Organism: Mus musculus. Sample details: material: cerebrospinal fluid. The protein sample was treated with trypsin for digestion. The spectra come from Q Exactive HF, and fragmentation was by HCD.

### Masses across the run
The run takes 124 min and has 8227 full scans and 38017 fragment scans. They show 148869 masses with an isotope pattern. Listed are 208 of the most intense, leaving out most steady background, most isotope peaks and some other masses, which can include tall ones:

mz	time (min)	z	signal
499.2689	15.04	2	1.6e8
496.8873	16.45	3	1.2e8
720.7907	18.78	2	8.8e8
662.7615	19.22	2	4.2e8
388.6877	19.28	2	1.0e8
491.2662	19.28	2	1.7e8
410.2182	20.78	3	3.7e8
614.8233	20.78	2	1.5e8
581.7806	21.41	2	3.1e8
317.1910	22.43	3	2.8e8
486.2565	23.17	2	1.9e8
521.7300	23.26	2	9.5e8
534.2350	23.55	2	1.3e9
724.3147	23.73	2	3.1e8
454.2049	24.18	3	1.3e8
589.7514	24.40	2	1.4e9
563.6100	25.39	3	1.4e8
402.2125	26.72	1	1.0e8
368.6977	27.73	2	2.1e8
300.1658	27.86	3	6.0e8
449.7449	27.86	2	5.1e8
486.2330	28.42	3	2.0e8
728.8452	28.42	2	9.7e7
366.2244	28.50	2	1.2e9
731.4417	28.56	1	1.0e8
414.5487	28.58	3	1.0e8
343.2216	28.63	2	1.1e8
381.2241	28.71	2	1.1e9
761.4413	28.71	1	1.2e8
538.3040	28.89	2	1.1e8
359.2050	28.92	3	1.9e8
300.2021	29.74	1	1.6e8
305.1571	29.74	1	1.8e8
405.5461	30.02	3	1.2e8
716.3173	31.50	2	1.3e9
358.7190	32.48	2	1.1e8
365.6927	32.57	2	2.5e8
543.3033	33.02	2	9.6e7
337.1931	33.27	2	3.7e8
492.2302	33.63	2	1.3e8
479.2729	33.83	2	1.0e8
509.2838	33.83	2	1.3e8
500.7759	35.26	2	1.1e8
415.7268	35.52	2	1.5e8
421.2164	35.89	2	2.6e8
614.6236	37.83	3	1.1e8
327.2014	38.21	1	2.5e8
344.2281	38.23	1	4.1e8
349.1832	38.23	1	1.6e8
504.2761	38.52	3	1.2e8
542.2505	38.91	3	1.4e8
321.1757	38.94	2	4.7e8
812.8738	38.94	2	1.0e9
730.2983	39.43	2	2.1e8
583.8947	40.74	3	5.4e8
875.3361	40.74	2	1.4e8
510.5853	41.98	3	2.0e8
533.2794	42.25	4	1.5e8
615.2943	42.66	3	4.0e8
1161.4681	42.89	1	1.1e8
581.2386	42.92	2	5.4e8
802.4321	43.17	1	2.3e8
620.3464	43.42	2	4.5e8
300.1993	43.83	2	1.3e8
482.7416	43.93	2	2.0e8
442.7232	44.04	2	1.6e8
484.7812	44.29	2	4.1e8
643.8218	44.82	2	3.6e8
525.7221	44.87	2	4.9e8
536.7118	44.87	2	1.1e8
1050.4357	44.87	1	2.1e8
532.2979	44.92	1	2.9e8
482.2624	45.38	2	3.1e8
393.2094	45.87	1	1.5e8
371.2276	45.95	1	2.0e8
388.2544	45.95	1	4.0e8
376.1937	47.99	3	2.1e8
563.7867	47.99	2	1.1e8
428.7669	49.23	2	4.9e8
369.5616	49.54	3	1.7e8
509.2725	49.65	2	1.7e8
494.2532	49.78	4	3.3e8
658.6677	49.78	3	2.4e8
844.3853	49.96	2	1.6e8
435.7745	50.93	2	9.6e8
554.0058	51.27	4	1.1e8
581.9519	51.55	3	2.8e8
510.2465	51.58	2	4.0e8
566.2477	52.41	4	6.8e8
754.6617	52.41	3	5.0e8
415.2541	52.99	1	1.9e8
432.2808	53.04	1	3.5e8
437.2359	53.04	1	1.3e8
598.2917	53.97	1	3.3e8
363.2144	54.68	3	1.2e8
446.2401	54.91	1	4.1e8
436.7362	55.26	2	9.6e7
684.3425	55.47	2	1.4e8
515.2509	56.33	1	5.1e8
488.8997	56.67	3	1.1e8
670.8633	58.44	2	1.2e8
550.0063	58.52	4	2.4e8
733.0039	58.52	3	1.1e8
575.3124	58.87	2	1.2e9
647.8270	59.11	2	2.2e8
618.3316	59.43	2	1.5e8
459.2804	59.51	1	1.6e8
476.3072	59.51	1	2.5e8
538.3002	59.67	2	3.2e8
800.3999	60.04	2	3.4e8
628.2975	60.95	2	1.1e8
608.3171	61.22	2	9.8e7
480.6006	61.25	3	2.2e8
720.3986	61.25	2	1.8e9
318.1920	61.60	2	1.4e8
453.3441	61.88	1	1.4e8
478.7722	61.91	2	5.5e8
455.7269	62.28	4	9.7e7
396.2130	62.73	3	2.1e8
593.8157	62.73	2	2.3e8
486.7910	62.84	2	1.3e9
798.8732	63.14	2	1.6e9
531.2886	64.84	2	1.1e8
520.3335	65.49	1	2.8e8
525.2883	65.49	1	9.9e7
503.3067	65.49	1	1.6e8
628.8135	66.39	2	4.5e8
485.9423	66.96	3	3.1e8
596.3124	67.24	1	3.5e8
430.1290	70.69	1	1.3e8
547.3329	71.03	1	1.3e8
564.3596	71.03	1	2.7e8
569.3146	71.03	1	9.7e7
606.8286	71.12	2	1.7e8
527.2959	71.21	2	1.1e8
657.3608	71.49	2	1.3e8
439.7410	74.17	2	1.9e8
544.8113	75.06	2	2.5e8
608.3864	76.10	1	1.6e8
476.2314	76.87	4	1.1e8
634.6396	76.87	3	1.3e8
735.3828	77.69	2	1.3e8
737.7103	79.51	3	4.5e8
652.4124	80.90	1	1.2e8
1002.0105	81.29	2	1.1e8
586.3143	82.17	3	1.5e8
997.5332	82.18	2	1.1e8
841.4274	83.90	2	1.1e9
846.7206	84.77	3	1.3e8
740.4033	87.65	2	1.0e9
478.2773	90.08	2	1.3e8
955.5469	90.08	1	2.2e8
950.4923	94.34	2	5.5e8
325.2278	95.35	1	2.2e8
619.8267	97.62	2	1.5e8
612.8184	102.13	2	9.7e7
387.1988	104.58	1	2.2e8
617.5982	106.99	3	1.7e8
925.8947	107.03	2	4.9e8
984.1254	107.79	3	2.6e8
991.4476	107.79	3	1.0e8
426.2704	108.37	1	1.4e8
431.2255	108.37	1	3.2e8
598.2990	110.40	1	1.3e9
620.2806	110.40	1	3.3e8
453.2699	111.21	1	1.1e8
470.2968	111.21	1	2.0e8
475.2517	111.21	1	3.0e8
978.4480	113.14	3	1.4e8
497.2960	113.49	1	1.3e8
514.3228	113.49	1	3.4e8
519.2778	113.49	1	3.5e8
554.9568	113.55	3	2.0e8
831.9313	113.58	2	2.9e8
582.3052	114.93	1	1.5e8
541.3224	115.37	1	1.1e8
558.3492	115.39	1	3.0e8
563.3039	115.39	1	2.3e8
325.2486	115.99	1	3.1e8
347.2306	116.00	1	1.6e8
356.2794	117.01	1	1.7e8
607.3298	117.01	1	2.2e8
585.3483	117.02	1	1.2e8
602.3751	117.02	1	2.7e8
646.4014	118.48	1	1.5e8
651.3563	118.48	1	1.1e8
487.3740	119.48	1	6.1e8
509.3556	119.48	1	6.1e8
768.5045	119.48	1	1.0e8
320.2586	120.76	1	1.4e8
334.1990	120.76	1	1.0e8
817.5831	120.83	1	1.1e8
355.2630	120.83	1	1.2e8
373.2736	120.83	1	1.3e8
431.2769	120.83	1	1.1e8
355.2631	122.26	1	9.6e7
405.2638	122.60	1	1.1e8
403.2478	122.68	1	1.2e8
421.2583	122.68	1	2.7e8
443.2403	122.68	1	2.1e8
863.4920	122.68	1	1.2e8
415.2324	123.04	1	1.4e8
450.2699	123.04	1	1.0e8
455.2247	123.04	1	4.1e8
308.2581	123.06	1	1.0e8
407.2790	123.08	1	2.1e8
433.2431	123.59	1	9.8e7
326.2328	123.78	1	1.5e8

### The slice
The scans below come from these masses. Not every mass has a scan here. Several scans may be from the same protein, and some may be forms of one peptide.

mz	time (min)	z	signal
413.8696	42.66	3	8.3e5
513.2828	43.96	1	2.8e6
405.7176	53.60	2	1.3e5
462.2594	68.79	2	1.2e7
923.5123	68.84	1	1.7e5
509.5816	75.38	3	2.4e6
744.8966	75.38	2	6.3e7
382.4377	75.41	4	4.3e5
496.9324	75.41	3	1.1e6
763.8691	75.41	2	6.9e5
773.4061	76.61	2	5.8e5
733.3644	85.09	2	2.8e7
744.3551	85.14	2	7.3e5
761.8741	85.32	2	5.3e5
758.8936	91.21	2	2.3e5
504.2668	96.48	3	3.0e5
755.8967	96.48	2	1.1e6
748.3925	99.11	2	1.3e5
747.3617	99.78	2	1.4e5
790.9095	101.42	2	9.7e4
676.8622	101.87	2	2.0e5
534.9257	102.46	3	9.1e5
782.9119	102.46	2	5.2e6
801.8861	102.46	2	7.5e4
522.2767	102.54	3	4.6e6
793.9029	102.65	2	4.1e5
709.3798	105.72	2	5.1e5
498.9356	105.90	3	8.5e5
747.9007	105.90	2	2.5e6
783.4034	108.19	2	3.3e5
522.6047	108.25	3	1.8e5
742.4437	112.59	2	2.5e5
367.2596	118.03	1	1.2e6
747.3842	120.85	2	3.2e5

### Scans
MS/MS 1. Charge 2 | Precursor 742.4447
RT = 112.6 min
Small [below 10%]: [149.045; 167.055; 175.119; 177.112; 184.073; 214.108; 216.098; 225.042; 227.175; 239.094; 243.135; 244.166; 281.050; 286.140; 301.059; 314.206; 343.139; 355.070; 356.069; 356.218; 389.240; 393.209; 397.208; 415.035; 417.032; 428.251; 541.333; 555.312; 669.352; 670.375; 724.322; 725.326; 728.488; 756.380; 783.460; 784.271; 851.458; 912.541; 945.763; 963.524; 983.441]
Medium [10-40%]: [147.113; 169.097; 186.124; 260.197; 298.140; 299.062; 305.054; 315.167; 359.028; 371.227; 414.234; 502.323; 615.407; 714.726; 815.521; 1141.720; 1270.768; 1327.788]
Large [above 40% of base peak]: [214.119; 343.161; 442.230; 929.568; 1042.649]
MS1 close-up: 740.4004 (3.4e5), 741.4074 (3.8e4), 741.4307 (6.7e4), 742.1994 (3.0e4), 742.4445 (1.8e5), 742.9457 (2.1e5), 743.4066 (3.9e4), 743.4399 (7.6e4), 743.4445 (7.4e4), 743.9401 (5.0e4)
Annotated peaks: 343.161 [b3+]; 214.119 [b2+]; 1042.649 [y9+]; 442.230 [b4+]; 929.568 [y8+]; 1327.788 [y12+]; 1141.720 [y10+]; 502.323 [y4+]; 615.407 [y5+]; 1270.768 [y11+]; 260.197 [y2+]; 186.124 [a2+]; 315.167 [a3+]; 815.521 [y7+]; 414.234 [a4+]; 371.227 [y3-H2O+]; 147.113 [y1+]; 728.488 [y6+]; 389.240 [y3+]; 851.458 [b8-H2O+]; 356.218 [internal LLE]; 428.251 [internal LNSI]; 243.135 [internal LE]; 227.175 [internal IL]; 669.352 [b6+]; 912.541 [y8-NH3+]; 555.312 [b5+]; 286.140 [internal GEV]; 314.206 [internal SIL]
Leading candidate: [Carbamidomethyl]-VGEVLNSILLELK [0.90]
Source protein: Angiotensinogen (Agt, P11859)

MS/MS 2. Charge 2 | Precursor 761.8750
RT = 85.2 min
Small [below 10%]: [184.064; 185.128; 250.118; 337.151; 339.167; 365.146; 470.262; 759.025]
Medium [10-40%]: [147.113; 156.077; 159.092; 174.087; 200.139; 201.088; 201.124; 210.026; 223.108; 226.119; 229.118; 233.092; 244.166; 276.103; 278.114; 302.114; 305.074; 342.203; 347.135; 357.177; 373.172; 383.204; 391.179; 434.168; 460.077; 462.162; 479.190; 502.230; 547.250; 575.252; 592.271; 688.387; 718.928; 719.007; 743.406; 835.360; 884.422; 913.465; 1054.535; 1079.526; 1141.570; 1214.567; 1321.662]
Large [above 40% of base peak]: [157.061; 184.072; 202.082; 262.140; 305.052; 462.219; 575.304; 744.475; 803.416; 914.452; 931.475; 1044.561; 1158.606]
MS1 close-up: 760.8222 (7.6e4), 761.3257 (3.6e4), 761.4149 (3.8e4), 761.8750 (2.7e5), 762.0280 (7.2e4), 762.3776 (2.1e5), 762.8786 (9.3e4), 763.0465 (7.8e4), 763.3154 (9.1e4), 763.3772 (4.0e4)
Annotated peaks: 462.219 [y4+]; 803.416 [y7+]; 1158.606 [y10+]; 1044.561 [y9+]; 931.475 [y8+]; 202.082 [b2+]; 262.140 [y2+]; 184.072 [b2-H2O+]; 914.452 [y8-NH3+]; 575.304 [y5+]; 1321.662 [y11+]; 347.135 [b3-H2O+]; 592.271 [b5+]; 688.387 [y6+]; 147.113 [y1+]; 479.190 [b4+]; 278.114 [internal YN]; 373.172 [y3-H2O+]; 1141.570 [y10-NH3+]; 357.177 [internal LQD]; 391.179 [y3+]; 201.124 [internal DL-CO]; 462.162 [b4-NH3+]; 575.252 [b5-NH3+]; 913.465 [y8-H2O+]; 201.088 [internal AE]; 342.203 [internal DLL]; 229.118 [internal DL]; 174.087 [a2+]; 835.360 [b7+]; 185.128 [internal LA]; 365.146 [b3+]; 470.262 [internal LQDL]; 337.151 [a3+]; 250.118 [internal YN-CO]
Leading candidate: [Carbamidomethyl]-GSYNLQDLLAEDK [0.65]
Source protein: Angiotensinogen (Agt, P11859), if the peptide is right

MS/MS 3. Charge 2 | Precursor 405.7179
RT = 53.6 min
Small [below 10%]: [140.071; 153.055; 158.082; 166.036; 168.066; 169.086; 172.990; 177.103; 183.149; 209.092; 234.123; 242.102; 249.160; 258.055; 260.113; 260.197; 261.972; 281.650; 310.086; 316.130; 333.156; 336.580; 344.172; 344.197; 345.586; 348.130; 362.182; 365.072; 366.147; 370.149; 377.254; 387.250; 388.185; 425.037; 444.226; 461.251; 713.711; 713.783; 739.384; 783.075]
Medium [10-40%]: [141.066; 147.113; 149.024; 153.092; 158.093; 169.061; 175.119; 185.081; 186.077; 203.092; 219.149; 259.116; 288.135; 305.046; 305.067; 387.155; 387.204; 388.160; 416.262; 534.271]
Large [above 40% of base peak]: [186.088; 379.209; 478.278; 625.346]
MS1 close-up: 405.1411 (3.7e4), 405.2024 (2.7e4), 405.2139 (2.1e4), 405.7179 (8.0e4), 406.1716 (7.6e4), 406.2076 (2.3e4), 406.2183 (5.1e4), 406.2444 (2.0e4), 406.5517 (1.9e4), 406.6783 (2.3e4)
Annotated peaks: 379.209 [y3+]; 625.346 [y5+]; 478.278 [y4+]; 186.088 [b2+]; 175.119 [y1+]; 169.061 [b2-NH3+]; 158.093 [a2+]; 333.156 [b3+]; 739.384 [y6+]; 362.182 [y3-NH3+]; 316.130 [b3-NH3+]; 461.251 [y4-NH3+]
Leading candidate: ANFVGFR [0.99]
Source protein: Angiotensinogen (Agt, P11859)

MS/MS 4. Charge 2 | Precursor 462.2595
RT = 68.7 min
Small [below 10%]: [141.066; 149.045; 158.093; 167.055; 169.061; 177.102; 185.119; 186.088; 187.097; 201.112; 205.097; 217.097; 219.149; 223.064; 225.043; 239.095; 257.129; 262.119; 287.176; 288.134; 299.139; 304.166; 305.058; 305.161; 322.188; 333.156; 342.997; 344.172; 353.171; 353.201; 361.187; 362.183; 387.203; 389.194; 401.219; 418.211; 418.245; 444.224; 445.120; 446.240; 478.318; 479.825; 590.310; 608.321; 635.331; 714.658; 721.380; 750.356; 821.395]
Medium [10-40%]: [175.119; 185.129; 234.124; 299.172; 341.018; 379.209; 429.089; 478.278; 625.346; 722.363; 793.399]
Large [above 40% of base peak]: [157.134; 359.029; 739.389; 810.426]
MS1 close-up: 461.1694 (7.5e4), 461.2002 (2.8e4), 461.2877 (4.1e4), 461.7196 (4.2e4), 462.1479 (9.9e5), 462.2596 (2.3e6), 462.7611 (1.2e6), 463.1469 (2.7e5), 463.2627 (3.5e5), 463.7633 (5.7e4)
Against scan 3, this peptide measures about 113.08 Da heavier. Shared peaks include that scan's y1+, y3+, y4+, y5+ and y6+. Moved by the same mass: scan 3's b2+ to 299.172 (b3+ here), b3+ to 446.240 (b4+ here).
Annotated peaks: 739.389 [y6+]; 810.426 [y7+]; 157.134 [a2+]; 478.278 [y4+]; 379.209 [y3+]; 625.346 [y5+]; 185.129 [b2+]; 793.399 [y7-NH3+]; 175.119 [y1+]; 234.124 [internal NF-CO]; 722.363 [y6-NH3+]; 299.172 [b3+]; 362.183 [y3-NH3+]; 262.119 [internal NF]; 333.156 [internal ANF]; 186.088 [internal AN]; 158.093 [y1-NH3+]; 305.161 [y2-NH3+]; 361.187 [internal NFV]; 418.245 [a4+]; 608.321 [y5-NH3+]; 322.188 [y2+]; 177.102 [internal GF-CO]; 304.166 [internal FVG]; 446.240 [b4+]; 205.097 [internal GF]; 418.211 [internal NFVG]
Leading candidate: IANFVGFR [0.99]
Source protein: Angiotensinogen (Agt, P11859)

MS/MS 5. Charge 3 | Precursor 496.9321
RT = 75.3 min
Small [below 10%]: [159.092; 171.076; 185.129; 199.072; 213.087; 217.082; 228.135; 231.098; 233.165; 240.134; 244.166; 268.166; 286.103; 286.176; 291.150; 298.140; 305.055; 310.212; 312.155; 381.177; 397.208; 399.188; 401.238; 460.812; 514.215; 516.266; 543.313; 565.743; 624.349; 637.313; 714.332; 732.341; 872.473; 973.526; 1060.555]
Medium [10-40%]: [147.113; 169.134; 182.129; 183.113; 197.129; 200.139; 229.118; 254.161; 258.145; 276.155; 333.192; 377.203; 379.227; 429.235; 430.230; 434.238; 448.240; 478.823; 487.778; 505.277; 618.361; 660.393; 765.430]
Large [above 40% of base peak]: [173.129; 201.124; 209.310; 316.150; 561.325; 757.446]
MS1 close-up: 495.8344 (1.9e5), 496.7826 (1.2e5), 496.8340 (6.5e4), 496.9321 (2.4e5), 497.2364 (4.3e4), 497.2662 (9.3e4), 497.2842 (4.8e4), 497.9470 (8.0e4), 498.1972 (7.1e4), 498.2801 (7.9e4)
Annotated peaks: 173.129 [a2+]; 561.325 [y5+]; 201.124 [b2+]; 316.150 [b3+]; 757.446 [y7+]; 448.240 [y4+]; 169.134 [internal PV-CO]; 379.227 [y7++]; 660.393 [y6+]; 377.203 [y3+]; 147.113 [y1+]; 229.118 [internal LD]; 183.113 [b2-H2O+]; 197.129 [internal PV]; 258.145 [y2-H2O+]; 429.235 [b4+]; 430.230 [y4-H2O+]; 276.155 [y2+]; 732.341 [b7+]; 516.266 [b5+]; 872.473 [y8+]; 714.332 [b7-H2O+]; 298.140 [b3-H2O+]; 310.212 [internal PVL]; 1060.555 [y10+]; 217.082 [internal TD]; 543.313 [y5-H2O+]; 401.238 [a4+]; 268.166 [internal LAT-H2O]; 199.072 [internal TD-H2O]; 286.176 [internal LAT]; 185.129 [internal LA]; 312.155 [internal DPV]; 231.098 [internal TE]; 973.526 [y9+]; 213.087 [internal DP]
Leading candidate: SLDLSTDPVLATEK [0.99]
Source protein: Angiotensinogen (Agt, P11859)

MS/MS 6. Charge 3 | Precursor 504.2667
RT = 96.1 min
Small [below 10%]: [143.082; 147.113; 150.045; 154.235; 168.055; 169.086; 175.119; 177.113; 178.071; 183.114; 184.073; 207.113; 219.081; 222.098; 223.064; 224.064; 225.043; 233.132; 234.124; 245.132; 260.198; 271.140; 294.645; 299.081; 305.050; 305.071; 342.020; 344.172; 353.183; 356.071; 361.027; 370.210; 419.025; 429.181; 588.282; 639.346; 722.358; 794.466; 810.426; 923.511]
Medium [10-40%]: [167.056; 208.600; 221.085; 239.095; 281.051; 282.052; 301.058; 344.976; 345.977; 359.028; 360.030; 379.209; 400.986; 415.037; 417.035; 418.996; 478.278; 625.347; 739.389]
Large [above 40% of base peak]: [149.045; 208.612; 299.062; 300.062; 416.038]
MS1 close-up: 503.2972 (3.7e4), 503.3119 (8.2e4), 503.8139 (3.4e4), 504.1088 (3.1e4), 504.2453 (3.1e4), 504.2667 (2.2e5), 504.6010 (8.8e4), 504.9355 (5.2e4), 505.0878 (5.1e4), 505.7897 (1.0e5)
Relative to scan 4, this peptide measures about 587.27 Da heavier. The peaks in common include scan 4's y1+, y3+, y4+, y5+, y6+ and y7+.
Annotated peaks: 739.389 [y6+]; 379.209 [y3+]; 478.278 [y4+]; 625.347 [y5+]; 271.140 [b3+]; 810.426 [y7+]; 588.282 [b6+]; 175.119 [y1+]; 923.511 [y8+]; 143.082 [b2+]; 370.210 [b4+]; 722.358 [y6-NH3+]; 353.183 [b4-NH3+]
Leading candidate: AAQVAM[Oxidation]IANFVGFR [0.99]
Source protein: Angiotensinogen (Agt, P11859)

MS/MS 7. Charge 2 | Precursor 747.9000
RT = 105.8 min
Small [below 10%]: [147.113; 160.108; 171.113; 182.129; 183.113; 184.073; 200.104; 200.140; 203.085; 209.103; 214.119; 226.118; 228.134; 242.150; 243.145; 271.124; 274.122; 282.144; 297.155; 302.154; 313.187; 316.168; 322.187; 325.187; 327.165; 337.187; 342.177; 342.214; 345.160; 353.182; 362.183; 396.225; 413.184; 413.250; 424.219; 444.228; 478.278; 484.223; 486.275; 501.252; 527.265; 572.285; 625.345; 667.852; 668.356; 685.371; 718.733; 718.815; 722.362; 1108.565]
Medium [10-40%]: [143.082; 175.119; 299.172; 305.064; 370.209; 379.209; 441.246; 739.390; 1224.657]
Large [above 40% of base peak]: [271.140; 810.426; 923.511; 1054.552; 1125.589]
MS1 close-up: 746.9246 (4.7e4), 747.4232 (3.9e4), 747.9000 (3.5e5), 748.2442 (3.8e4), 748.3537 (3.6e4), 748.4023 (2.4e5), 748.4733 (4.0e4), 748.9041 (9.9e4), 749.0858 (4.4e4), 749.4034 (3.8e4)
Relative to scan 6, the neutral mass is about 15.99 Da lighter. The peaks in common include scan 6's b4+, y1+, y3+, y4+, y5+, y6+, y7+ and y8+. Shifted by that mass: that scan's b6+ to 572.285.
Annotated peaks: 1125.589 [y10+]; 1054.552 [y9+]; 810.426 [y7+]; 271.140 [b3+]; 923.511 [y8+]; 1224.657 [y11+]; 739.390 [y6+]; 379.209 [y3+]; 370.209 [b4+]; 441.246 [b5+]; 143.082 [b2+]; 175.119 [y1+]; 299.172 [internal AQV]; 478.278 [y4+]; 200.104 [internal AQ]; 625.345 [y5+]; 572.285 [b6+]; 200.140 [internal QV-CO]; 342.214 [a4+]; 228.134 [internal QV]; 424.219 [b5-NH3+]; 322.187 [y2+]; 353.182 [b4-NH3+]; 171.113 [internal VA]; 302.154 [internal VAM]; 203.085 [internal AM]; 1108.565 [y10-NH3+]; 685.371 [b7+]; 243.145 [a3+]; 362.183 [y3-NH3+]; 722.362 [y6-NH3+]; 413.250 [a5+]; 316.168 [internal AMI]
Leading candidate: AAQVAMIANFVGFR [0.99]
Source protein: Angiotensinogen (Agt, P11859)

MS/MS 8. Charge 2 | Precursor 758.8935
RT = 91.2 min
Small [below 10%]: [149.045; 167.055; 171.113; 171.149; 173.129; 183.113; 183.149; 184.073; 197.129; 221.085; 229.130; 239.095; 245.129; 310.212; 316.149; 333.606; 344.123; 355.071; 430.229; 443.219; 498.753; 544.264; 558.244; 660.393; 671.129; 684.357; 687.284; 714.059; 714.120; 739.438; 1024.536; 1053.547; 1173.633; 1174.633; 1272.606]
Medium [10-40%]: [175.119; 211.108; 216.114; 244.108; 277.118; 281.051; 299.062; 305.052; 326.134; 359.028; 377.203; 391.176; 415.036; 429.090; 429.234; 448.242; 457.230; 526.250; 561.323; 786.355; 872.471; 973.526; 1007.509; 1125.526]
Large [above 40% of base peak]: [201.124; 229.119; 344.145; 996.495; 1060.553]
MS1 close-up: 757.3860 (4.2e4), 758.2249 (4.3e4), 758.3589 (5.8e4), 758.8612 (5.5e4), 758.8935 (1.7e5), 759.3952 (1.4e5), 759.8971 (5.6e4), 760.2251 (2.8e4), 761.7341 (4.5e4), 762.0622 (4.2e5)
Relative to scan 5, the neutral mass is about 28.00 Da heavier. The peaks in common include that scan's y3+, y4+, y5+, y6+, y8+, y9+ and y10+. Shifted by that mass: that scan's b2+ to 229.119, b3+ to 344.145, b4+ to 457.230, b5+ to 544.264.
Annotated peaks: 344.145 [b3+]; 229.119 [b2+]; 1060.553 [y10+]; 201.124 [a2+]; 448.242 [y4+]; 973.526 [y9+]; 872.471 [y8+]; 429.234 [a4+]; 457.230 [b4+]; 561.323 [y5+]; 211.108 [b2-H2O+]; 377.203 [y3+]; 326.134 [b3-H2O+]; 526.250 [b5-H2O+]; 316.149 [a3+]; 1174.633 [y11+ M+1]; 544.264 [b5+]; 197.129 [internal PV]; 310.212 [internal PVL]; 660.393 [y6+]; 1173.633 [y11+]; 739.438 [y7-H2O+]; 430.229 [y4-H2O+]
Leading candidate: [Formyl]-SLDLSTDPVLATEK [0.75]; else S[Formyl]LDLSTDPVLATEK [0.10]
The fragments leave the site open.
Source protein: Angiotensinogen (Agt, P11859)

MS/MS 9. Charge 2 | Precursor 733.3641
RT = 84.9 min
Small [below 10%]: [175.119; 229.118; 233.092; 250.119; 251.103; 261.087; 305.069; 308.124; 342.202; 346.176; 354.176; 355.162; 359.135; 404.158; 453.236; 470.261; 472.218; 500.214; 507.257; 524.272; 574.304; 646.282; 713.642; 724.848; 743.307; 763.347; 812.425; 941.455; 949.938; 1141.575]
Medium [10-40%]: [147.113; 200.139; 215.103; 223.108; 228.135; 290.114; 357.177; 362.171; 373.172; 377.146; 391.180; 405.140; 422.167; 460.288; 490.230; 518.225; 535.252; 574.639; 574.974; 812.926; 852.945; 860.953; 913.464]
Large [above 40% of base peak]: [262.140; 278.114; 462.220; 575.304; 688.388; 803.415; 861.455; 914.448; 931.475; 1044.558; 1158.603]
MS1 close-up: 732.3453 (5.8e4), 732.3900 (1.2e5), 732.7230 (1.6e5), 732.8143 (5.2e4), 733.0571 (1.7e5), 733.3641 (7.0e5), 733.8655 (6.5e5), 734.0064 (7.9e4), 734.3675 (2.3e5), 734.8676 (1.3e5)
Annotated peaks: 462.220 [y4+]; 803.415 [y7+]; 931.475 [y8+]; 1044.558 [y9+]; 914.448 [y8-NH3+]; 278.114 [internal YN]; 262.140 [y2+]; 575.304 [y5+]; 1158.603 [y10+]; 688.388 [y6+]; 290.114 [b3-H2O+]; 391.180 [y3+]; 373.172 [y3-H2O+]; 535.252 [b5+]; 147.113 [y1+]; 405.140 [b4-NH3+]; 518.225 [b5-NH3+]; 913.464 [y8-H2O+]; 357.177 [internal LQD]; 422.167 [b4+]; 223.108 [internal SY-CO]; 200.139 [internal NL-CO]; 228.135 [internal NL]; 507.257 [a5+]; 1141.575 [y10-NH3+]; 233.092 [internal SY-H2O]; 404.158 [b4-H2O+]; 646.282 [b6-NH3+]; 342.202 [internal DLL]; 251.103 [internal SY]; 308.124 [b3+]; 724.848 [prec-NH3++]; 470.261 [internal LQDL]; 250.119 [internal YN-CO]; 229.118 [internal DL]
Leading candidate: GSYNLQDLLAEDK [0.99]
Source protein: Angiotensinogen (Agt, P11859)

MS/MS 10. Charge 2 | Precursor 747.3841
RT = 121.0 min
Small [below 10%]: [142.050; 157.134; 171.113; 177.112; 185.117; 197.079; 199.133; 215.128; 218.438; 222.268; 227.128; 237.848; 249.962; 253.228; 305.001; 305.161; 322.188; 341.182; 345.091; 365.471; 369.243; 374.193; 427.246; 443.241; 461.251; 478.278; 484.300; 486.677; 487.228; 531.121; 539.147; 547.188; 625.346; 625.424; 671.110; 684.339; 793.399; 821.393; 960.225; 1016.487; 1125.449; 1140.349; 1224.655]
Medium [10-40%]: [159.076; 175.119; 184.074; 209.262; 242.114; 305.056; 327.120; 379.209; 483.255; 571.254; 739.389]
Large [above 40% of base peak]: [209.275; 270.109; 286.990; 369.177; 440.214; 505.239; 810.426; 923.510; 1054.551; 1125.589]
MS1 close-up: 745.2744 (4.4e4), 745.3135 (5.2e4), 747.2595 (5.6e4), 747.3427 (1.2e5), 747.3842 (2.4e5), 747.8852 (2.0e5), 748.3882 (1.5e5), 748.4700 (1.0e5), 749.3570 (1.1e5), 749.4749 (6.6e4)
Compared with scan 6, the neutral mass is about 17.02 Da lighter. The peaks in common include scan 6's y1+, y3+, y4+, y5+, y6+, y7+ and y8+. Moved by the same mass: scan 6's b6+ to 571.254.
Annotated peaks: 810.426 [y7+]; 923.510 [y8+]; 739.389 [y6+]; 379.209 [y3+]; 571.254 [b6+]; 175.119 [y1+]; 478.278 [y4+]; 625.346 [y5+]; 322.188 [y2+]; 793.399 [y7-NH3+]; 684.339 [b7+]; 461.251 [y4-NH3+]; 1016.487 [b10+]; 305.161 [y2-NH3+]
Leading candidate: AAQ[Ammonia-loss]VAM[Oxidation]IANFVGFR [0.70]
Source protein: Angiotensinogen (Agt, P11859), if the peptide is right

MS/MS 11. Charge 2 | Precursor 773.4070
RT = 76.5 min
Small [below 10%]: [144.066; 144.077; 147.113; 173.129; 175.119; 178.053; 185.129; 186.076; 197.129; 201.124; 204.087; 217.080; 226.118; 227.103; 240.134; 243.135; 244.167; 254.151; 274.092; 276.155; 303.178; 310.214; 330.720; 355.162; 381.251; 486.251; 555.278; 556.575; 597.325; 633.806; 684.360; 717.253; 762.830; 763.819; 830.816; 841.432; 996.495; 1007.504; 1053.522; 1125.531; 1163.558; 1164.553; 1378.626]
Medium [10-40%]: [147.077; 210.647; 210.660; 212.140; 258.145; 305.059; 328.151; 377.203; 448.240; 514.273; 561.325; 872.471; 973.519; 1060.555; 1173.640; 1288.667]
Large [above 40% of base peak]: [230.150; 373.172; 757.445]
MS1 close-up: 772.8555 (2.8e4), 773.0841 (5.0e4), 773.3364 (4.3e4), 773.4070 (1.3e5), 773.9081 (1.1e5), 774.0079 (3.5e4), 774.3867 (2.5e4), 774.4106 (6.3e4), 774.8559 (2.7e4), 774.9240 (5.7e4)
Relative to scan 5, the neutral mass is about 57.02 Da heavier. Recurring here: scan 5's y2+, y3+, y4+, y5+, y7+, y8+, y9+ and y10+. Moved by the same mass: scan 5's b2+ to 258.145, b3+ to 373.172, b4+ to 486.251.
Annotated peaks: 230.150 [a2+]; 373.172 [b3+]; 757.445 [y7+]; 1060.555 [y10+]; 1288.667 [y12+]; 258.145 [b2+]; 973.519 [y9+]; 448.240 [y4+]; 561.325 [y5+]; 1173.640 [y11+]; 377.203 [y3+]; 872.471 [y8+]; 173.129 [internal LS-CO]; 147.113 [y1+]; 185.129 [internal LA]; 201.124 [internal LS]; 381.251 [internal PVLA]; 555.278 [b5-H2O+]; 197.129 [internal PV]; 240.134 [b2-H2O+]; 486.251 [b4+]; 310.214 [internal PVL]; 276.155 [y2+]; 355.162 [b3-H2O+]; 217.080 [internal TD]
Leading candidate: [Carbamidomethyl]-SLDLSTDPVLATEK [0.65]
Source protein: Angiotensinogen (Agt, P11859), if the peptide is right

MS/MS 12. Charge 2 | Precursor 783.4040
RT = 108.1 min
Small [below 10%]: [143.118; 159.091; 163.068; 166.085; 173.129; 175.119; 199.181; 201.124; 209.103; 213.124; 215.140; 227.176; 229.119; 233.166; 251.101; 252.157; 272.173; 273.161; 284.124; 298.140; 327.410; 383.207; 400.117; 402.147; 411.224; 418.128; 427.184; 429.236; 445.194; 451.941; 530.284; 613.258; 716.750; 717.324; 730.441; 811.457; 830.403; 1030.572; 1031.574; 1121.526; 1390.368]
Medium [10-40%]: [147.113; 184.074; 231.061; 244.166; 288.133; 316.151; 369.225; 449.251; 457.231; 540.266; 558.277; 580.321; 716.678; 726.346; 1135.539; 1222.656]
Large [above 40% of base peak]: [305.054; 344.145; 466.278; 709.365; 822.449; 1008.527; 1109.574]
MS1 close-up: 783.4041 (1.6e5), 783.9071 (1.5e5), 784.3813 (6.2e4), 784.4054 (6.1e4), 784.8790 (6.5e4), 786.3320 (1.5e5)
Annotated peaks: 1109.574 [y9+]; 466.278 [y4+]; 1008.527 [y8+]; 822.449 [y7+]; 709.365 [y6+]; 344.145 [b3+]; 580.321 [y5+]; 231.061 [b2+]; 1222.656 [y10+]; 369.225 [y3+]; 316.151 [a3+]; 726.346 [b6-H2O+]; 540.266 [b5-H2O+]; 449.251 [y4-NH3+]; 558.277 [b5+]; 288.133 [internal TW]; 457.231 [b4+]; 429.236 [a4+]; 175.119 [y1+]; 227.176 [internal LL]; 272.173 [y2+]; 530.284 [a5+]; 159.091 [imm W]; 215.140 [internal LT]; 199.181 [internal LL-CO]; 229.119 [internal DL]; 201.124 [internal DL-CO]
Leading candidate: N[Deamidated]DLLTWIENPPPR [0.99]
Source protein: Angiotensinogen (Agt, P11859)

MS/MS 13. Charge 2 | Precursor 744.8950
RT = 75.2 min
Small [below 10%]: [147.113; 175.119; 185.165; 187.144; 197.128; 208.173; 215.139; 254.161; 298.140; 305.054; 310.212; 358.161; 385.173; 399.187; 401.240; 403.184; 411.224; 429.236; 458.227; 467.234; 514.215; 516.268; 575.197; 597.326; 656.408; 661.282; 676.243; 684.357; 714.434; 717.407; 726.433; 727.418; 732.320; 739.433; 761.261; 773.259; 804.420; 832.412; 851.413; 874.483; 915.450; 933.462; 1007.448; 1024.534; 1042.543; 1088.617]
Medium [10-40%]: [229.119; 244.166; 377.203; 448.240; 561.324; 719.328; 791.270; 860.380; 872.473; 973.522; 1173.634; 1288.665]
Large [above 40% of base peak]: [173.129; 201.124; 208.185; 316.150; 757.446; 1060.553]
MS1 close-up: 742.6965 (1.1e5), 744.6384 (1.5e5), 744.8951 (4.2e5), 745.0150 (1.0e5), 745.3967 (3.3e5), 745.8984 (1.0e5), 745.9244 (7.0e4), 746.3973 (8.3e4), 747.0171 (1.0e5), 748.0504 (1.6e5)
The same neutral mass as scan 5, at another charge and at about the same time. The peaks in common include that scan's y1+, y3+, y4+, y5+, y7+, y8+, y9+ and y10+.
Annotated peaks: 316.150 [b3+]; 173.129 [a2+]; 757.446 [y7+]; 1060.553 [y10+]; 201.124 [b2+]; 973.522 [y9+]; 1288.665 [y12+]; 448.240 [y4+]; 229.119 [internal LD]; 872.473 [y8+]; 561.324 [y5+]; 1173.634 [y11+]; 377.203 [y3+]; 401.240 [a4+]; 147.113 [y1+]; 429.236 [b4+]; 298.140 [b3-H2O+]; 197.128 [internal PV]; 1042.543 [y10-H2O+]; 739.433 [y7-H2O+]; 310.212 [internal PVL]; 516.268 [b5+]; 411.224 [b4-H2O+]
Leading candidate: SLDLSTDPVLATEK [0.99]
Source protein: Angiotensinogen (Agt, P11859)

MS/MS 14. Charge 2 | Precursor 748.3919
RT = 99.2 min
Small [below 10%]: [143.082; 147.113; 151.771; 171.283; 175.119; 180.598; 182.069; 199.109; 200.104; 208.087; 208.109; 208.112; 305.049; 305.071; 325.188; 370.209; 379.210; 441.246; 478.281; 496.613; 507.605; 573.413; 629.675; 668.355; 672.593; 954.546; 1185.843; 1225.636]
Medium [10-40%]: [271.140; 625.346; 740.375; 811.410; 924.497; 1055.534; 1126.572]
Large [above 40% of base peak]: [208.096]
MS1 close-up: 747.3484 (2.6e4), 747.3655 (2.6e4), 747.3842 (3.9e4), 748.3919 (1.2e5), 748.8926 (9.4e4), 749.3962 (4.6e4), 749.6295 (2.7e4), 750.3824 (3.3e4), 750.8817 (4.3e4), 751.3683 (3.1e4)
Relative to scan 7, the neutral mass is about 0.98 Da heavier. Recurring here: scan 7's b2+, b3+, b4+, b5+, y1+, y3+, y4+ and y5+. Moved by the same mass: that scan's y6+ to 740.375, y7+ to 811.410, y8+ to 924.497, y9+ to 1055.534, y10+ to 1126.572.
Annotated peaks: 625.346 [y5+]; 811.410 [y7+]; 1126.572 [y10+]; 1055.534 [y9+]; 271.140 [b3+]; 740.375 [y6+]; 924.497 [y8+]; 1225.636 [y11+]; 370.209 [b4+]; 175.119 [y1+]; 441.246 [b5+]; 200.104 [internal AQ]; 143.082 [b2+]; 478.281 [y4+]; 379.210 [y3+]
Leading candidate: AAQVAMIAN[Deamidated]FVGFR [0.99]
Source protein: Angiotensinogen (Agt, P11859)

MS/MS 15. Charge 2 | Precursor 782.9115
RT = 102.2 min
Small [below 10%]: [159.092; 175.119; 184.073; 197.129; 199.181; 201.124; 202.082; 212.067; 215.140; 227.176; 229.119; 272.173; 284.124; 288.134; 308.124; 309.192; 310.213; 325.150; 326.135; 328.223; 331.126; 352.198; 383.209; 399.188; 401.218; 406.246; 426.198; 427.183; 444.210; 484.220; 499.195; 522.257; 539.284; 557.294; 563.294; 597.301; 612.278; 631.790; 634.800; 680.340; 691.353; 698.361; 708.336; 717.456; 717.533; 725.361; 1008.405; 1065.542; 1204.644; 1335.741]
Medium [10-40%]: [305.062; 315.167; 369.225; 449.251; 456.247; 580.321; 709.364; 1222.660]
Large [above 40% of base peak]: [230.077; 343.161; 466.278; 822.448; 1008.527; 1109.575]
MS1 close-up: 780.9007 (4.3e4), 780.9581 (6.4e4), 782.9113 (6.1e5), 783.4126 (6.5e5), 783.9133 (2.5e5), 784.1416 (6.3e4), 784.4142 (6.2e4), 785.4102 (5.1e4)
Compared with scan 12, this peptide measures about 0.98 Da lighter. Shared peaks include scan 12's y3+, y4+, y5+, y6+, y7+, y8+, y9+ and y10+. Moved by the same mass: scan 12's b2+ to 230.077, b3+ to 343.161, b4+ to 456.247, b5+ to 557.294.
Annotated peaks: 343.161 [b3+]; 1109.575 [y9+]; 466.278 [y4+]; 1008.527 [y8+]; 230.077 [b2+]; 822.448 [y7+]; 709.364 [y6+]; 1222.660 [y10+]; 580.321 [y5+]; 369.225 [y3+]; 449.251 [y4-NH3+]; 315.167 [a3+]; 456.247 [b4+]; 326.135 [b3-NH3+]; 725.361 [b6-H2O+]; 539.284 [b5-H2O+]; 272.173 [y2+]; 202.082 [a2+]; 325.150 [b3-H2O+]; 557.294 [b5+]; 288.134 [internal TW]; 1204.644 [y10-H2O+]; 199.181 [internal LL-CO]; 401.218 [internal LTW]; 563.294 [y5-NH3+]; 215.140 [internal LT]; 175.119 [y1+]; 159.092 [imm W]; 383.209 [internal LTW-H2O]; 212.067 [b2-H2O+]; 1335.741 [y11+]; 352.198 [y3-NH3+]; 328.223 [internal LLT]; 227.176 [internal LL]; 310.213 [internal LLT-H2O]; 229.119 [internal DL]; 691.353 [y6-H2O+]; 201.124 [internal DL-CO]; 197.129 [internal LT-H2O]
Leading candidate: NDLLTWIENPPPR [0.99]
Source protein: Angiotensinogen (Agt, P11859)

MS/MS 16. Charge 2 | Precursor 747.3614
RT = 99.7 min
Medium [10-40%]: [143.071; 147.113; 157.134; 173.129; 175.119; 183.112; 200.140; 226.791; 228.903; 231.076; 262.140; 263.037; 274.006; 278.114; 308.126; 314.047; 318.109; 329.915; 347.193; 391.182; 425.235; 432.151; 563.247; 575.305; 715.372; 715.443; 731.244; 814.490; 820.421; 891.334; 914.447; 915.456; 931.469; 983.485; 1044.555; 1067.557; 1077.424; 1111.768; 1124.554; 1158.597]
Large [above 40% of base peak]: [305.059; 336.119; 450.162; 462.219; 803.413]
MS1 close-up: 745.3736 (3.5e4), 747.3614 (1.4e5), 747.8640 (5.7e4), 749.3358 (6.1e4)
Compared with scan 9, this peptide measures about 27.99 Da heavier. Recurring here: scan 9's y2+, y3+, y4+, y5+, y7+, y8+, y9+ and y10+. Shifted by that mass: scan 9's b3+ to 336.119, b4+ to 450.162, b5+ to 563.247.
Annotated peaks: 462.219 [y4+]; 803.413 [y7+]; 450.162 [b4+]; 336.119 [b3+]; 262.140 [y2+]; 1044.555 [y9+]; 318.109 [b3-H2O+]; 308.126 [a3+]; 147.113 [y1+]; 931.469 [y8+]; 563.247 [b5+]; 1158.597 [y10+]; 278.114 [internal YN]; 575.305 [y5+]; 432.151 [b4-H2O+]; 391.182 [y3+]; 915.456 [y8-NH3+ M+1]; 914.447 [y8-NH3+]
Leading candidate: [Formyl]-GSYNLQDLLAEDK [0.80]; else GS[Formyl]YNLQDLLAEDK [0.05]
The fragments leave the site open.
Source protein: Angiotensinogen (Agt, P11859)

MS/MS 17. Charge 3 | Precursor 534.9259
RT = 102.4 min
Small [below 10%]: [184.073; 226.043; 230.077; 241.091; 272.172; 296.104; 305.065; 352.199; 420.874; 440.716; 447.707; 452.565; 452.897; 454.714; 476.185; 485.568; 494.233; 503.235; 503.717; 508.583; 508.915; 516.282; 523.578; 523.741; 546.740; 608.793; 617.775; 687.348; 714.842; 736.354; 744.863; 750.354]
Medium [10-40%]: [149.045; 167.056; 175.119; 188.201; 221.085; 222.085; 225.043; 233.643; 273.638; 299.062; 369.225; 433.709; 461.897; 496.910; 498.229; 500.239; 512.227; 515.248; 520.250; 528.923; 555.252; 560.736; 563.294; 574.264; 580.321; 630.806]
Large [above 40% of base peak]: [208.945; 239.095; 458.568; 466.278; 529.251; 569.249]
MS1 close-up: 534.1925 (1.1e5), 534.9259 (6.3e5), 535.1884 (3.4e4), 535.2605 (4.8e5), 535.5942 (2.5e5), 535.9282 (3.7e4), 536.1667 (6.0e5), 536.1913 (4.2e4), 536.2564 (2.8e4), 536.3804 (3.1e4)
Against scan 15, the neutral mass is about 37.95 Da heavier. Shared peaks include scan 15's b2+, y1+, y2+, y3+, y4+ and y5+.
Annotated peaks: 466.278 [y4+]; 458.568 [y11+++]; 529.251 [prec-NH3+++]; 580.321 [y5+]; 369.225 [y3+]; 233.643 [y4++]; 528.923 [prec-H2O+++]; 496.910 [y12+++]; 574.264 [y9++]; 630.806 [y10++]; 175.119 [y1+]; 563.294 [y5-NH3+]; 352.199 [y3-NH3+]; 230.077 [b2+]; 523.741 [y8++]; 272.172 [y2+]; 420.874 [y10+++]; 744.863 [y12++]; 736.354 [y12-NH3++]; 687.348 [y11++]
Leading candidate: NDLLTWIENPPPR with a calcium ion in place of two protons (+37.947 Da) (unlocalised) [0.90]
Source protein: Angiotensinogen (Agt, P11859)

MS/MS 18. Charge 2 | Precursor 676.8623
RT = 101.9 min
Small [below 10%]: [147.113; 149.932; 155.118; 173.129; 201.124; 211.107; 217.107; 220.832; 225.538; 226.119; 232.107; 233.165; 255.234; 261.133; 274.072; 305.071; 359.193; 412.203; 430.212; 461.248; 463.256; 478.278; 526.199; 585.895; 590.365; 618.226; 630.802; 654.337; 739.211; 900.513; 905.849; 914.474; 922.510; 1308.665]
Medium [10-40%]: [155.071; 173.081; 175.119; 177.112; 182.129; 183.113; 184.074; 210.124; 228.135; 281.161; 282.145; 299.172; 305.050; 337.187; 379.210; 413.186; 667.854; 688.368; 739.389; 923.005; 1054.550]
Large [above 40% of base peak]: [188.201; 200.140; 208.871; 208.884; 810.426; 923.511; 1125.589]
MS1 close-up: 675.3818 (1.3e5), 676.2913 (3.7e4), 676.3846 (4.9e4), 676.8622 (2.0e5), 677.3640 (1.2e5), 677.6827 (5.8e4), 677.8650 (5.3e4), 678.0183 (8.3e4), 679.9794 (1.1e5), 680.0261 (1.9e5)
Compared with scan 7, the neutral mass is about 142.08 Da lighter. The peaks in common include that scan's y1+, y3+, y4+, y6+, y7+, y8+, y9+ and y10+. Shifted by that mass: that scan's b4+ to 228.135 (b2+ here), b5+ to 299.172 (b3+ here), b6+ to 430.212 (b4+ here).
Annotated peaks: 810.426 [y7+]; 1125.589 [y10+]; 923.511 [y8+]; 200.140 [a2+]; 1054.550 [y9+]; 667.854 [prec-H2O++]; 299.172 [b3+]; 282.145 [b3-NH3+]; 739.389 [y6+]; 210.124 [b2-H2O+]; 228.135 [b2+]; 281.161 [b3-H2O+]; 175.119 [y1+]; 379.210 [y3+]; 413.186 [b4-NH3+]; 478.278 [y4+]; 211.107 [b2-NH3+]; 430.212 [b4+]; 412.203 [b4-H2O+]; 461.248 [y4-NH3+]
Leading candidate: QVAMIANFVGFR [0.99]
Source protein: Angiotensinogen (Agt, P11859)

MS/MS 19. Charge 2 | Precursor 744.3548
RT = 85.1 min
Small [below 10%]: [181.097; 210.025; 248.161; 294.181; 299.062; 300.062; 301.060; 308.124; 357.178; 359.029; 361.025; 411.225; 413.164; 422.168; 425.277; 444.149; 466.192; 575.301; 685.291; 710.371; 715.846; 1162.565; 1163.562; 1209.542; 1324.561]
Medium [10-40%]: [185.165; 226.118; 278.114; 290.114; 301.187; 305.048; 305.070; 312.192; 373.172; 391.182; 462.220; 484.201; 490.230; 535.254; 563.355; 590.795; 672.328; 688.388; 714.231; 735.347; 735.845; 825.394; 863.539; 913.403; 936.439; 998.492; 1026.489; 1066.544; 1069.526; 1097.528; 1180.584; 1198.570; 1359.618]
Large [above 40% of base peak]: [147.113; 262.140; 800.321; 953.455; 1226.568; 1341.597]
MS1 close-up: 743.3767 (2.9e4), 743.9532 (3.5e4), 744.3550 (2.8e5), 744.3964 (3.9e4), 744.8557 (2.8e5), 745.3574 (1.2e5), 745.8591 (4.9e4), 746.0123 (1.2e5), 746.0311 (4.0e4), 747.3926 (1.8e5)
Relative to scan 9, this peptide measures about 21.98 Da heavier. Recurring here: that scan's b4+, b5+, y1+, y2+, y3+, y4+, y5+ and y6+. Moved by the same mass: that scan's y7+ to 825.394, y8+ to 953.455, y9+ to 1066.544, y10+ to 1180.584.
Annotated peaks: 262.140 [y2+]; 147.113 [y1+]; 1226.568 [b11+]; 1341.597 [b12+]; 800.321 [b7+]; 953.455 [y8+]; 1097.528 [b10+]; 1180.584 [y10+]; 1026.489 [b9+]; 672.328 [y11++]; 1066.544 [y9+]; 735.845 [prec-NH3++]; 1198.570 [a11+]; 462.220 [y4+]; 735.347 [prec-H2O++]; 373.172 [y3-H2O+]; 278.114 [internal YN]; 688.388 [y6+]; 290.114 [b3-H2O+]; 1069.526 [a10+]; 825.394 [y7+]; 913.403 [b8+]; 998.492 [a9+]; 535.254 [b5+]; 391.182 [y3+]; 590.795 [y10++]; 422.168 [b4+]; 1209.542 [b11-NH3+]; 715.846 [y12++]; 1163.562 [y10-NH3+]; 575.301 [y5+]; 1162.565 [y10-H2O+]; 308.124 [b3+]; 1324.561 [b12-NH3+]
Leading candidate: GSYNLQDLLAEDK, carrying a sodium ion in place of a proton (+21.982 Da) at an undetermined site [0.90]
Source protein: Angiotensinogen (Agt, P11859)

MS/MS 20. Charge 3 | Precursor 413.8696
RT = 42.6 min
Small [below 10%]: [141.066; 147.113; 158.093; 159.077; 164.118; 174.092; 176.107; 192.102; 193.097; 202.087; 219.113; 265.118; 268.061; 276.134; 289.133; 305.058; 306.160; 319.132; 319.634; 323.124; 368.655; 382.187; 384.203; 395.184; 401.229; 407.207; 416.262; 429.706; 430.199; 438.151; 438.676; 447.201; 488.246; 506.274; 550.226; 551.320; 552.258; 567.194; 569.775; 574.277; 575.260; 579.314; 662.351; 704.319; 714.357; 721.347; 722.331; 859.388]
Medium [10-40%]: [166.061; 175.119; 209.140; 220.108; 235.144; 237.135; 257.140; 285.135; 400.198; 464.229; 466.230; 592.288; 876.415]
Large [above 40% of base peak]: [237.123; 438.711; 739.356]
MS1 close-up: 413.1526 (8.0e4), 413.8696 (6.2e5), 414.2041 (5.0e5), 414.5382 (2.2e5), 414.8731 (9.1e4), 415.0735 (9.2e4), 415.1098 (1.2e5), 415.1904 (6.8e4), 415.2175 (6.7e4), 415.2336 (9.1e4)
Annotated peaks: 739.356 [y6+]; 237.123 [a2+]; 438.711 [y7++]; 237.135 [internal VH]; 592.288 [y5+]; 464.229 [y4+]; 175.119 [y1+]; 876.415 [y7+]; 285.135 [internal HF]; 209.140 [internal VH-CO]; 400.198 [internal YVH]; 257.140 [internal HF-CO]; 488.246 [y8++]; 384.203 [internal VHF]; 575.260 [y5-NH3+]; 722.331 [y6-NH3+]; 430.199 [y7-NH3++]; 569.775 [y9++]; 265.118 [b2+]; 306.160 [y2+]; 289.133 [y2-NH3+]; 407.207 [y3+]; 158.093 [y1-NH3+]; 574.277 [y5-H2O+]; 141.066 [internal GT-H2O]; 447.201 [y4-NH3+]; 159.077 [internal GT]; 276.134 [internal FQ]; 721.347 [y6-H2O+]; 429.706 [y7-H2O++]; 859.388 [y7-NH3+]
Leading candidate: TYVHFQGTMR [0.99]
Source protein: Angiotensinogen (Agt, P11859)

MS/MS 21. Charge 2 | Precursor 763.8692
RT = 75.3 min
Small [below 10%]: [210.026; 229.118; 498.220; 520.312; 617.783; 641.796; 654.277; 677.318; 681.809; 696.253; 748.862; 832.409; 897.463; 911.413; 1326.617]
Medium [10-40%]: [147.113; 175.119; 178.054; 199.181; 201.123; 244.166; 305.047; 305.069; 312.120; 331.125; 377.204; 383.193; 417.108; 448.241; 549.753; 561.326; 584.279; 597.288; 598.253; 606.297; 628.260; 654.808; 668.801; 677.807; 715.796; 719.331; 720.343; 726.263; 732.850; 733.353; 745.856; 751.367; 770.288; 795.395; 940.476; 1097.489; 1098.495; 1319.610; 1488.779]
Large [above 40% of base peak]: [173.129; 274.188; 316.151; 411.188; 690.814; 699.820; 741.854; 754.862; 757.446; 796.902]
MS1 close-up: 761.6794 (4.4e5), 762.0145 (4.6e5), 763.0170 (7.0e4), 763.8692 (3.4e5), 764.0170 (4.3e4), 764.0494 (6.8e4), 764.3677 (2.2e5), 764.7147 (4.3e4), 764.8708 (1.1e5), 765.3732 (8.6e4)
Compared with scan 13, this peptide measures about 37.95 Da heavier. Shared peaks include scan 13's b2+, b3+, y1+, y3+, y4+, y5+ and y7+. Shifted by that mass: that scan's y10+ to 1098.495, y12+ to 1326.617.
Annotated peaks: 754.862 [prec-H2O++]; 173.129 [a2+]; 757.446 [y7+]; 316.151 [b3+]; 201.123 [b2+]; 606.297 [y11++]; 1098.495 [y10+]; 597.288 [y11-H2O++]; 770.288 [b7+]; 720.343 [y13++]; 147.113 [y1+]; 448.241 [y4+]; 549.753 [y10++]; 654.808 [y12-H2O++]; 377.204 [y3+]; 561.326 [y5+]; 1326.617 [y12+]
Leading candidate: SLDLSTDPVLATEK, carrying a calcium ion in place of two protons (+37.947 Da) at an undetermined site [0.90]
Source protein: Angiotensinogen (Agt, P11859)

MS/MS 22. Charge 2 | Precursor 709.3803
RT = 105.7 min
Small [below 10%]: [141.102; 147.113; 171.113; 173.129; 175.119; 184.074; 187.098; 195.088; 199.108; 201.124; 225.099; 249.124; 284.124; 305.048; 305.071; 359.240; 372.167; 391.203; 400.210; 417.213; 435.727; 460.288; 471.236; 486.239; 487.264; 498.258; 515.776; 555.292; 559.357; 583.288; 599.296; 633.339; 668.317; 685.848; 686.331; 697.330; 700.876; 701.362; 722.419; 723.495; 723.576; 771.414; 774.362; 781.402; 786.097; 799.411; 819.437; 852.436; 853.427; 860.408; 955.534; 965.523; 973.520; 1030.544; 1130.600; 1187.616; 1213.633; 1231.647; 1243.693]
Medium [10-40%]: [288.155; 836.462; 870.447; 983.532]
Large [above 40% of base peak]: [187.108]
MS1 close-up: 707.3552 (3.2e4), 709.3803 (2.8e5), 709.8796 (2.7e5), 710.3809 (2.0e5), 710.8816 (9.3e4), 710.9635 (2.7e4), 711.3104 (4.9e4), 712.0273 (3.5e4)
Annotated peaks: 187.108 [y2+]; 870.447 [b8+]; 983.532 [b9+]; 288.155 [y3+]; 799.411 [b7+]; 1231.647 [b11+]; 1130.600 [b10+]; 599.296 [b5+]; 781.402 [b7-H2O+]; 435.727 [b8++]; 471.236 [b4+]; 686.331 [b6+]; 391.203 [b7-H2O++]; 400.210 [b7++]; 1213.633 [b11-H2O+]; 249.124 [internal FT]; 852.436 [b8-H2O+]; 965.523 [b9-H2O+]; 225.099 [b2+]; 668.317 [b6-H2O+]; 853.427 [b8-NH3+]; 417.213 [y4-H2O+]; 173.129 [internal SL-CO]; 171.113 [internal TP-CO]; 955.534 [a9+]; 199.108 [internal TP]; 372.167 [b3+]; 201.124 [internal SL]; 771.414 [a7+]
Leading candidate: HSFVQSLALFTPA [0.99]
Source protein: Angiotensinogen (Agt, P11859)

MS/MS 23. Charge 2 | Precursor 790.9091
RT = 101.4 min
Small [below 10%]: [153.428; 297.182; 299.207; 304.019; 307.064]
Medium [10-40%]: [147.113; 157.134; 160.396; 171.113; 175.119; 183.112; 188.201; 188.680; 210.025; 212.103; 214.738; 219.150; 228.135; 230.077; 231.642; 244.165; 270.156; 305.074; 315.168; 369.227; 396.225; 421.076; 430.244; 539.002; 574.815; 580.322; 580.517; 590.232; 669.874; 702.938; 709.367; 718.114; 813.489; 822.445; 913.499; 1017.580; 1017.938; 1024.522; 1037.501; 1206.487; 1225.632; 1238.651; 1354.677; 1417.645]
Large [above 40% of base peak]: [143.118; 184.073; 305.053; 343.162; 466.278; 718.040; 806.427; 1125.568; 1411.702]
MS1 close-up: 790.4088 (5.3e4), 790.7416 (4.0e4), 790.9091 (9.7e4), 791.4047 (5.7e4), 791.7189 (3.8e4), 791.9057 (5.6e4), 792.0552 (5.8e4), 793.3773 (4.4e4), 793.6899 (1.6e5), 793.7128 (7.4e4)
Against scan 15, the neutral mass is about 16.00 Da heavier. Recurring here: scan 15's b2+, b3+, y1+, y3+, y4+, y5+, y6+ and y7+. Moved by the same mass: that scan's y8+ to 1024.522, y9+ to 1125.568, y10+ to 1238.651.
Annotated peaks: 1125.568 [y9+]; 343.162 [b3+]; 466.278 [y4+]; 1024.522 [y8+]; 230.077 [b2+]; 1238.651 [y10+]; 175.119 [y1+]; 822.445 [y7+]; 709.367 [y6+]; 315.168 [a3+]; 580.322 [y5+]; 369.227 [y3+]
Leading candidate: NDLLTW[Oxidation]IENPPPR [0.90]
Source protein: Angiotensinogen (Agt, P11859)

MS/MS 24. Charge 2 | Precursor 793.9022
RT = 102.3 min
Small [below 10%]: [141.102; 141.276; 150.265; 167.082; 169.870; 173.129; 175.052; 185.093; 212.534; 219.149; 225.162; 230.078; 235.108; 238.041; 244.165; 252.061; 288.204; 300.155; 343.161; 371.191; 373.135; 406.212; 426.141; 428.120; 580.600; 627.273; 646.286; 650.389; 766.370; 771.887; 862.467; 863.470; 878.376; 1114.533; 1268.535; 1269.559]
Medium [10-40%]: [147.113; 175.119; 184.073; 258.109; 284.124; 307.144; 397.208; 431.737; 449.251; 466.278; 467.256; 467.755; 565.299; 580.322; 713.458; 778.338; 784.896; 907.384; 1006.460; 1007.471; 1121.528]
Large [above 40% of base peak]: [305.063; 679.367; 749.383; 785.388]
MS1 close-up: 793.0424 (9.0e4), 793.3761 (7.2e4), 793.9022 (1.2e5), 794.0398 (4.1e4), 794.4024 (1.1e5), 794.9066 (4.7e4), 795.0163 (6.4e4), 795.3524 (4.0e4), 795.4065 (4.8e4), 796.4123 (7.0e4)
Annotated peaks: 679.367 [y11++]; 785.388 [prec-NH3++]; 466.278 [y4+]; 784.896 [prec-H2O++]; 1121.528 [b9+]; 580.322 [y5+]; 175.119 [y1+]; 449.251 [y4-NH3+]; 343.161 [b3+]; 406.212 [internal NPPP]; 1114.533 [y9-NH3+]; 230.078 [b2+]
Leading candidate: NDLLTWIENPPPR, carrying a sodium ion in place of a proton (+21.982 Da) at an undetermined site [0.30]
Source protein: Angiotensinogen (Agt, P11859), if the peptide is right

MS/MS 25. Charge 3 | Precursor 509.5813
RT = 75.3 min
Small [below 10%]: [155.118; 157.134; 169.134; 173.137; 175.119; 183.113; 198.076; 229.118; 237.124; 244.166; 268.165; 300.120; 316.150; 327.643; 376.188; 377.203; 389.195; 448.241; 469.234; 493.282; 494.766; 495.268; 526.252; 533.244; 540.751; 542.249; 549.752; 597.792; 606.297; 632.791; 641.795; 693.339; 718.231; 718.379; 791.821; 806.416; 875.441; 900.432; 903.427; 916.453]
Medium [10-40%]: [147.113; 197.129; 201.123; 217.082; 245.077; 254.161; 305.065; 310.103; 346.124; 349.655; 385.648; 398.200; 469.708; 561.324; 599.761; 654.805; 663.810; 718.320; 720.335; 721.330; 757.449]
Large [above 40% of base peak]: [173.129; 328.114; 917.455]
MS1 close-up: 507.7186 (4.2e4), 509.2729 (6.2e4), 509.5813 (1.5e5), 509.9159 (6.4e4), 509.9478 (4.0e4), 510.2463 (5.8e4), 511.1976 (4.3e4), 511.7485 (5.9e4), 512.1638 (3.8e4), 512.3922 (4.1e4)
Same neutral mass as scan 21, at another charge and at about the same time. Shared peaks include that scan's b3+, y1+, y3+, y4+, y5+, y7+, y10++ and y11++.
Annotated peaks: 173.129 [a2+]; 663.810 [y12++]; 201.123 [b2+]; 654.805 [y12-H2O++]; 757.449 [y7+]; 147.113 [y1+]; 561.324 [y5+]; 316.150 [b3+]; 549.752 [y10++]; 606.297 [y11++]; 448.241 [y4+]; 540.751 [y10-H2O++]; 183.113 [b2-H2O+]; 377.203 [y3+]
Leading candidate: SLDLSTDPVLATEK + a calcium ion in place of two protons (+37.947 Da) (site open) [0.90]
Source protein: Angiotensinogen (Agt, P11859)

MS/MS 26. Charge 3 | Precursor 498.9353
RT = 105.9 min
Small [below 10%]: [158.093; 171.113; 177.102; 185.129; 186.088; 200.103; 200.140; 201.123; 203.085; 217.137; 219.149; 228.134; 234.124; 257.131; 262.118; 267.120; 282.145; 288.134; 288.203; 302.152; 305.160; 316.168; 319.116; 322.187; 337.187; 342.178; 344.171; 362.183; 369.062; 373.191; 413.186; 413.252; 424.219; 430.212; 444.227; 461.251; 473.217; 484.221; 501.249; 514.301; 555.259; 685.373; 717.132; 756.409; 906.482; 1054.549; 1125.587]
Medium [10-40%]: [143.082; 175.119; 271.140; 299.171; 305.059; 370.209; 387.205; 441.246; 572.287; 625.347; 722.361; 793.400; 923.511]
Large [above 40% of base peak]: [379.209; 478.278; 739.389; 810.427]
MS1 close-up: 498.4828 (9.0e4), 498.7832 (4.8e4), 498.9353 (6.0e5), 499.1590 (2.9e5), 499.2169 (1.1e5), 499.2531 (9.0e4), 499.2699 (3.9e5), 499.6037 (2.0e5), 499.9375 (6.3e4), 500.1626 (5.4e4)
Same neutral mass as scan 7, at another charge and at about the same time. Shared peaks include that scan's y3+, y4+, y5+, y6+, y7+, y8+, y9+ and y10+.
Annotated peaks: 379.209 [y3+]; 478.278 [y4+]; 739.389 [y6+]; 810.427 [y7+]; 625.347 [y5+]; 572.287 [b6+]; 271.140 [b3+]; 175.119 [y1+]; 441.246 [b5+]; 793.400 [y7-NH3+]; 143.082 [b2+]; 923.511 [y8+]; 722.361 [y6-NH3+]; 299.171 [internal AQV]; 370.209 [b4+]; 387.205 [internal AMIA]; 234.124 [internal NF-CO]; 362.183 [y3-NH3+]; 186.088 [internal AN]; 685.373 [b7+]; 200.103 [internal AQ]; 203.085 [internal AM]; 461.251 [y4-NH3+]; 158.093 [y1-NH3+]; 424.219 [b5-NH3+]; 555.259 [b6-NH3+]; 1125.587 [y10+]; 316.168 [internal AMI]; 262.118 [internal NF]; 200.140 [internal QV-CO]; 906.482 [y8-NH3+]; 322.187 [y2+]; 302.152 [internal VAM]; 185.129 [internal IA]; 305.160 [y2-NH3+]; 413.252 [a5+]; 1054.549 [y9+]; 228.134 [internal QV]; 171.113 [internal VA]; 430.212 [internal QVAM]; 756.409 [b8+]
Leading candidate: AAQVAMIANFVGFR [0.99]
Source protein: Angiotensinogen (Agt, P11859)

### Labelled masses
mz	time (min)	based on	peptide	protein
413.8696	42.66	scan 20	TYVHFQGTMR	Agt
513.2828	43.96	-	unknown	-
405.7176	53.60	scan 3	ANFVGFR	Agt
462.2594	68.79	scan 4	IANFVGFR	Agt
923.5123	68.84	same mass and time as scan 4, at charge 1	IANFVGFR	Agt
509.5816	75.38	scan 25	SLDLSTDPVLATEK, carrying a calcium ion in place of two protons (+37.947 Da) at an undetermined site	Agt
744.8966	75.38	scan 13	SLDLSTDPVLATEK	Agt
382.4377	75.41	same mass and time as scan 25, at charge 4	SLDLSTDPVLATEK with a calcium ion in place of two protons (+37.947 Da); the site is not settled	Agt
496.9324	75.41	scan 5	SLDLSTDPVLATEK	Agt
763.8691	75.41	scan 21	SLDLSTDPVLATEK with a calcium ion in place of two protons (+37.947 Da); the site is not settled	Agt
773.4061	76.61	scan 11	[Carbamidomethyl]-SLDLSTDPVLATEK (uncertain)	Agt, if the peptide is right
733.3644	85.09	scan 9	GSYNLQDLLAEDK	Agt
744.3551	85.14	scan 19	GSYNLQDLLAEDK + a sodium ion in place of a proton (+21.982 Da) (site open)	Agt
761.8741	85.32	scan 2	[Carbamidomethyl]-GSYNLQDLLAEDK (uncertain)	Agt, if the peptide is right
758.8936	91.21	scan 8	[Formyl]-SLDLSTDPVLATEK (site uncertain)	Agt
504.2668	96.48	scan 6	AAQVAM[Oxidation]IANFVGFR	Agt
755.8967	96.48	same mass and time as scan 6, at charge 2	AAQVAM[Oxidation]IANFVGFR	Agt
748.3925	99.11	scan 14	AAQVAMIAN[Deamidated]FVGFR	Agt
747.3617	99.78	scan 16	[Formyl]-GSYNLQDLLAEDK (site uncertain)	Agt
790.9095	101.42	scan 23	NDLLTW[Oxidation]IENPPPR	Agt
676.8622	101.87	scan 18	QVAMIANFVGFR	Agt
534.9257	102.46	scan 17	NDLLTWIENPPPR, carrying a calcium ion in place of two protons (+37.947 Da) at an undetermined site	Agt
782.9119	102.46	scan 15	NDLLTWIENPPPR	Agt
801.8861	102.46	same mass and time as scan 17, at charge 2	NDLLTWIENPPPR plus a calcium ion in place of two protons (+37.947 Da), site not determined	Agt
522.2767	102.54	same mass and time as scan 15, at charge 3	NDLLTWIENPPPR	Agt
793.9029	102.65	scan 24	NDLLTWIENPPPR and a sodium ion in place of a proton (+21.982 Da), position not fixed by the fragments (only a guess)	Agt, if the peptide is right
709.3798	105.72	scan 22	HSFVQSLALFTPA	Agt
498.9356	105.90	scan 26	AAQVAMIANFVGFR	Agt
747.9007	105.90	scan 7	AAQVAMIANFVGFR	Agt
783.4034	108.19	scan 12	N[Deamidated]DLLTWIENPPPR	Agt
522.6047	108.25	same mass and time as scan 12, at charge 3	N[Deamidated]DLLTWIENPPPR	Agt
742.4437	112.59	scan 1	[Carbamidomethyl]-VGEVLNSILLELK	Agt
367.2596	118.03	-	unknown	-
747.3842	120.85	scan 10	AAQ[Ammonia-loss]VAM[Oxidation]IANFVGFR (uncertain)	Agt, if the peptide is right

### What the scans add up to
- Scans 1, 3, 4, 5, 6, 7, 8, 9, 12, 13, 14, 15, 16, 17, 18, 19, 20, 21, 22, 23, 25 and 26: 10 peptides of Angiotensinogen (Agt, P11859). These scans cover residues 94-107, 211-223, 228-241, 271-280, 354-366, 379-391 and 412-424 of its 477 residues. Scans 2, 10, 11 and 24 may belong here too.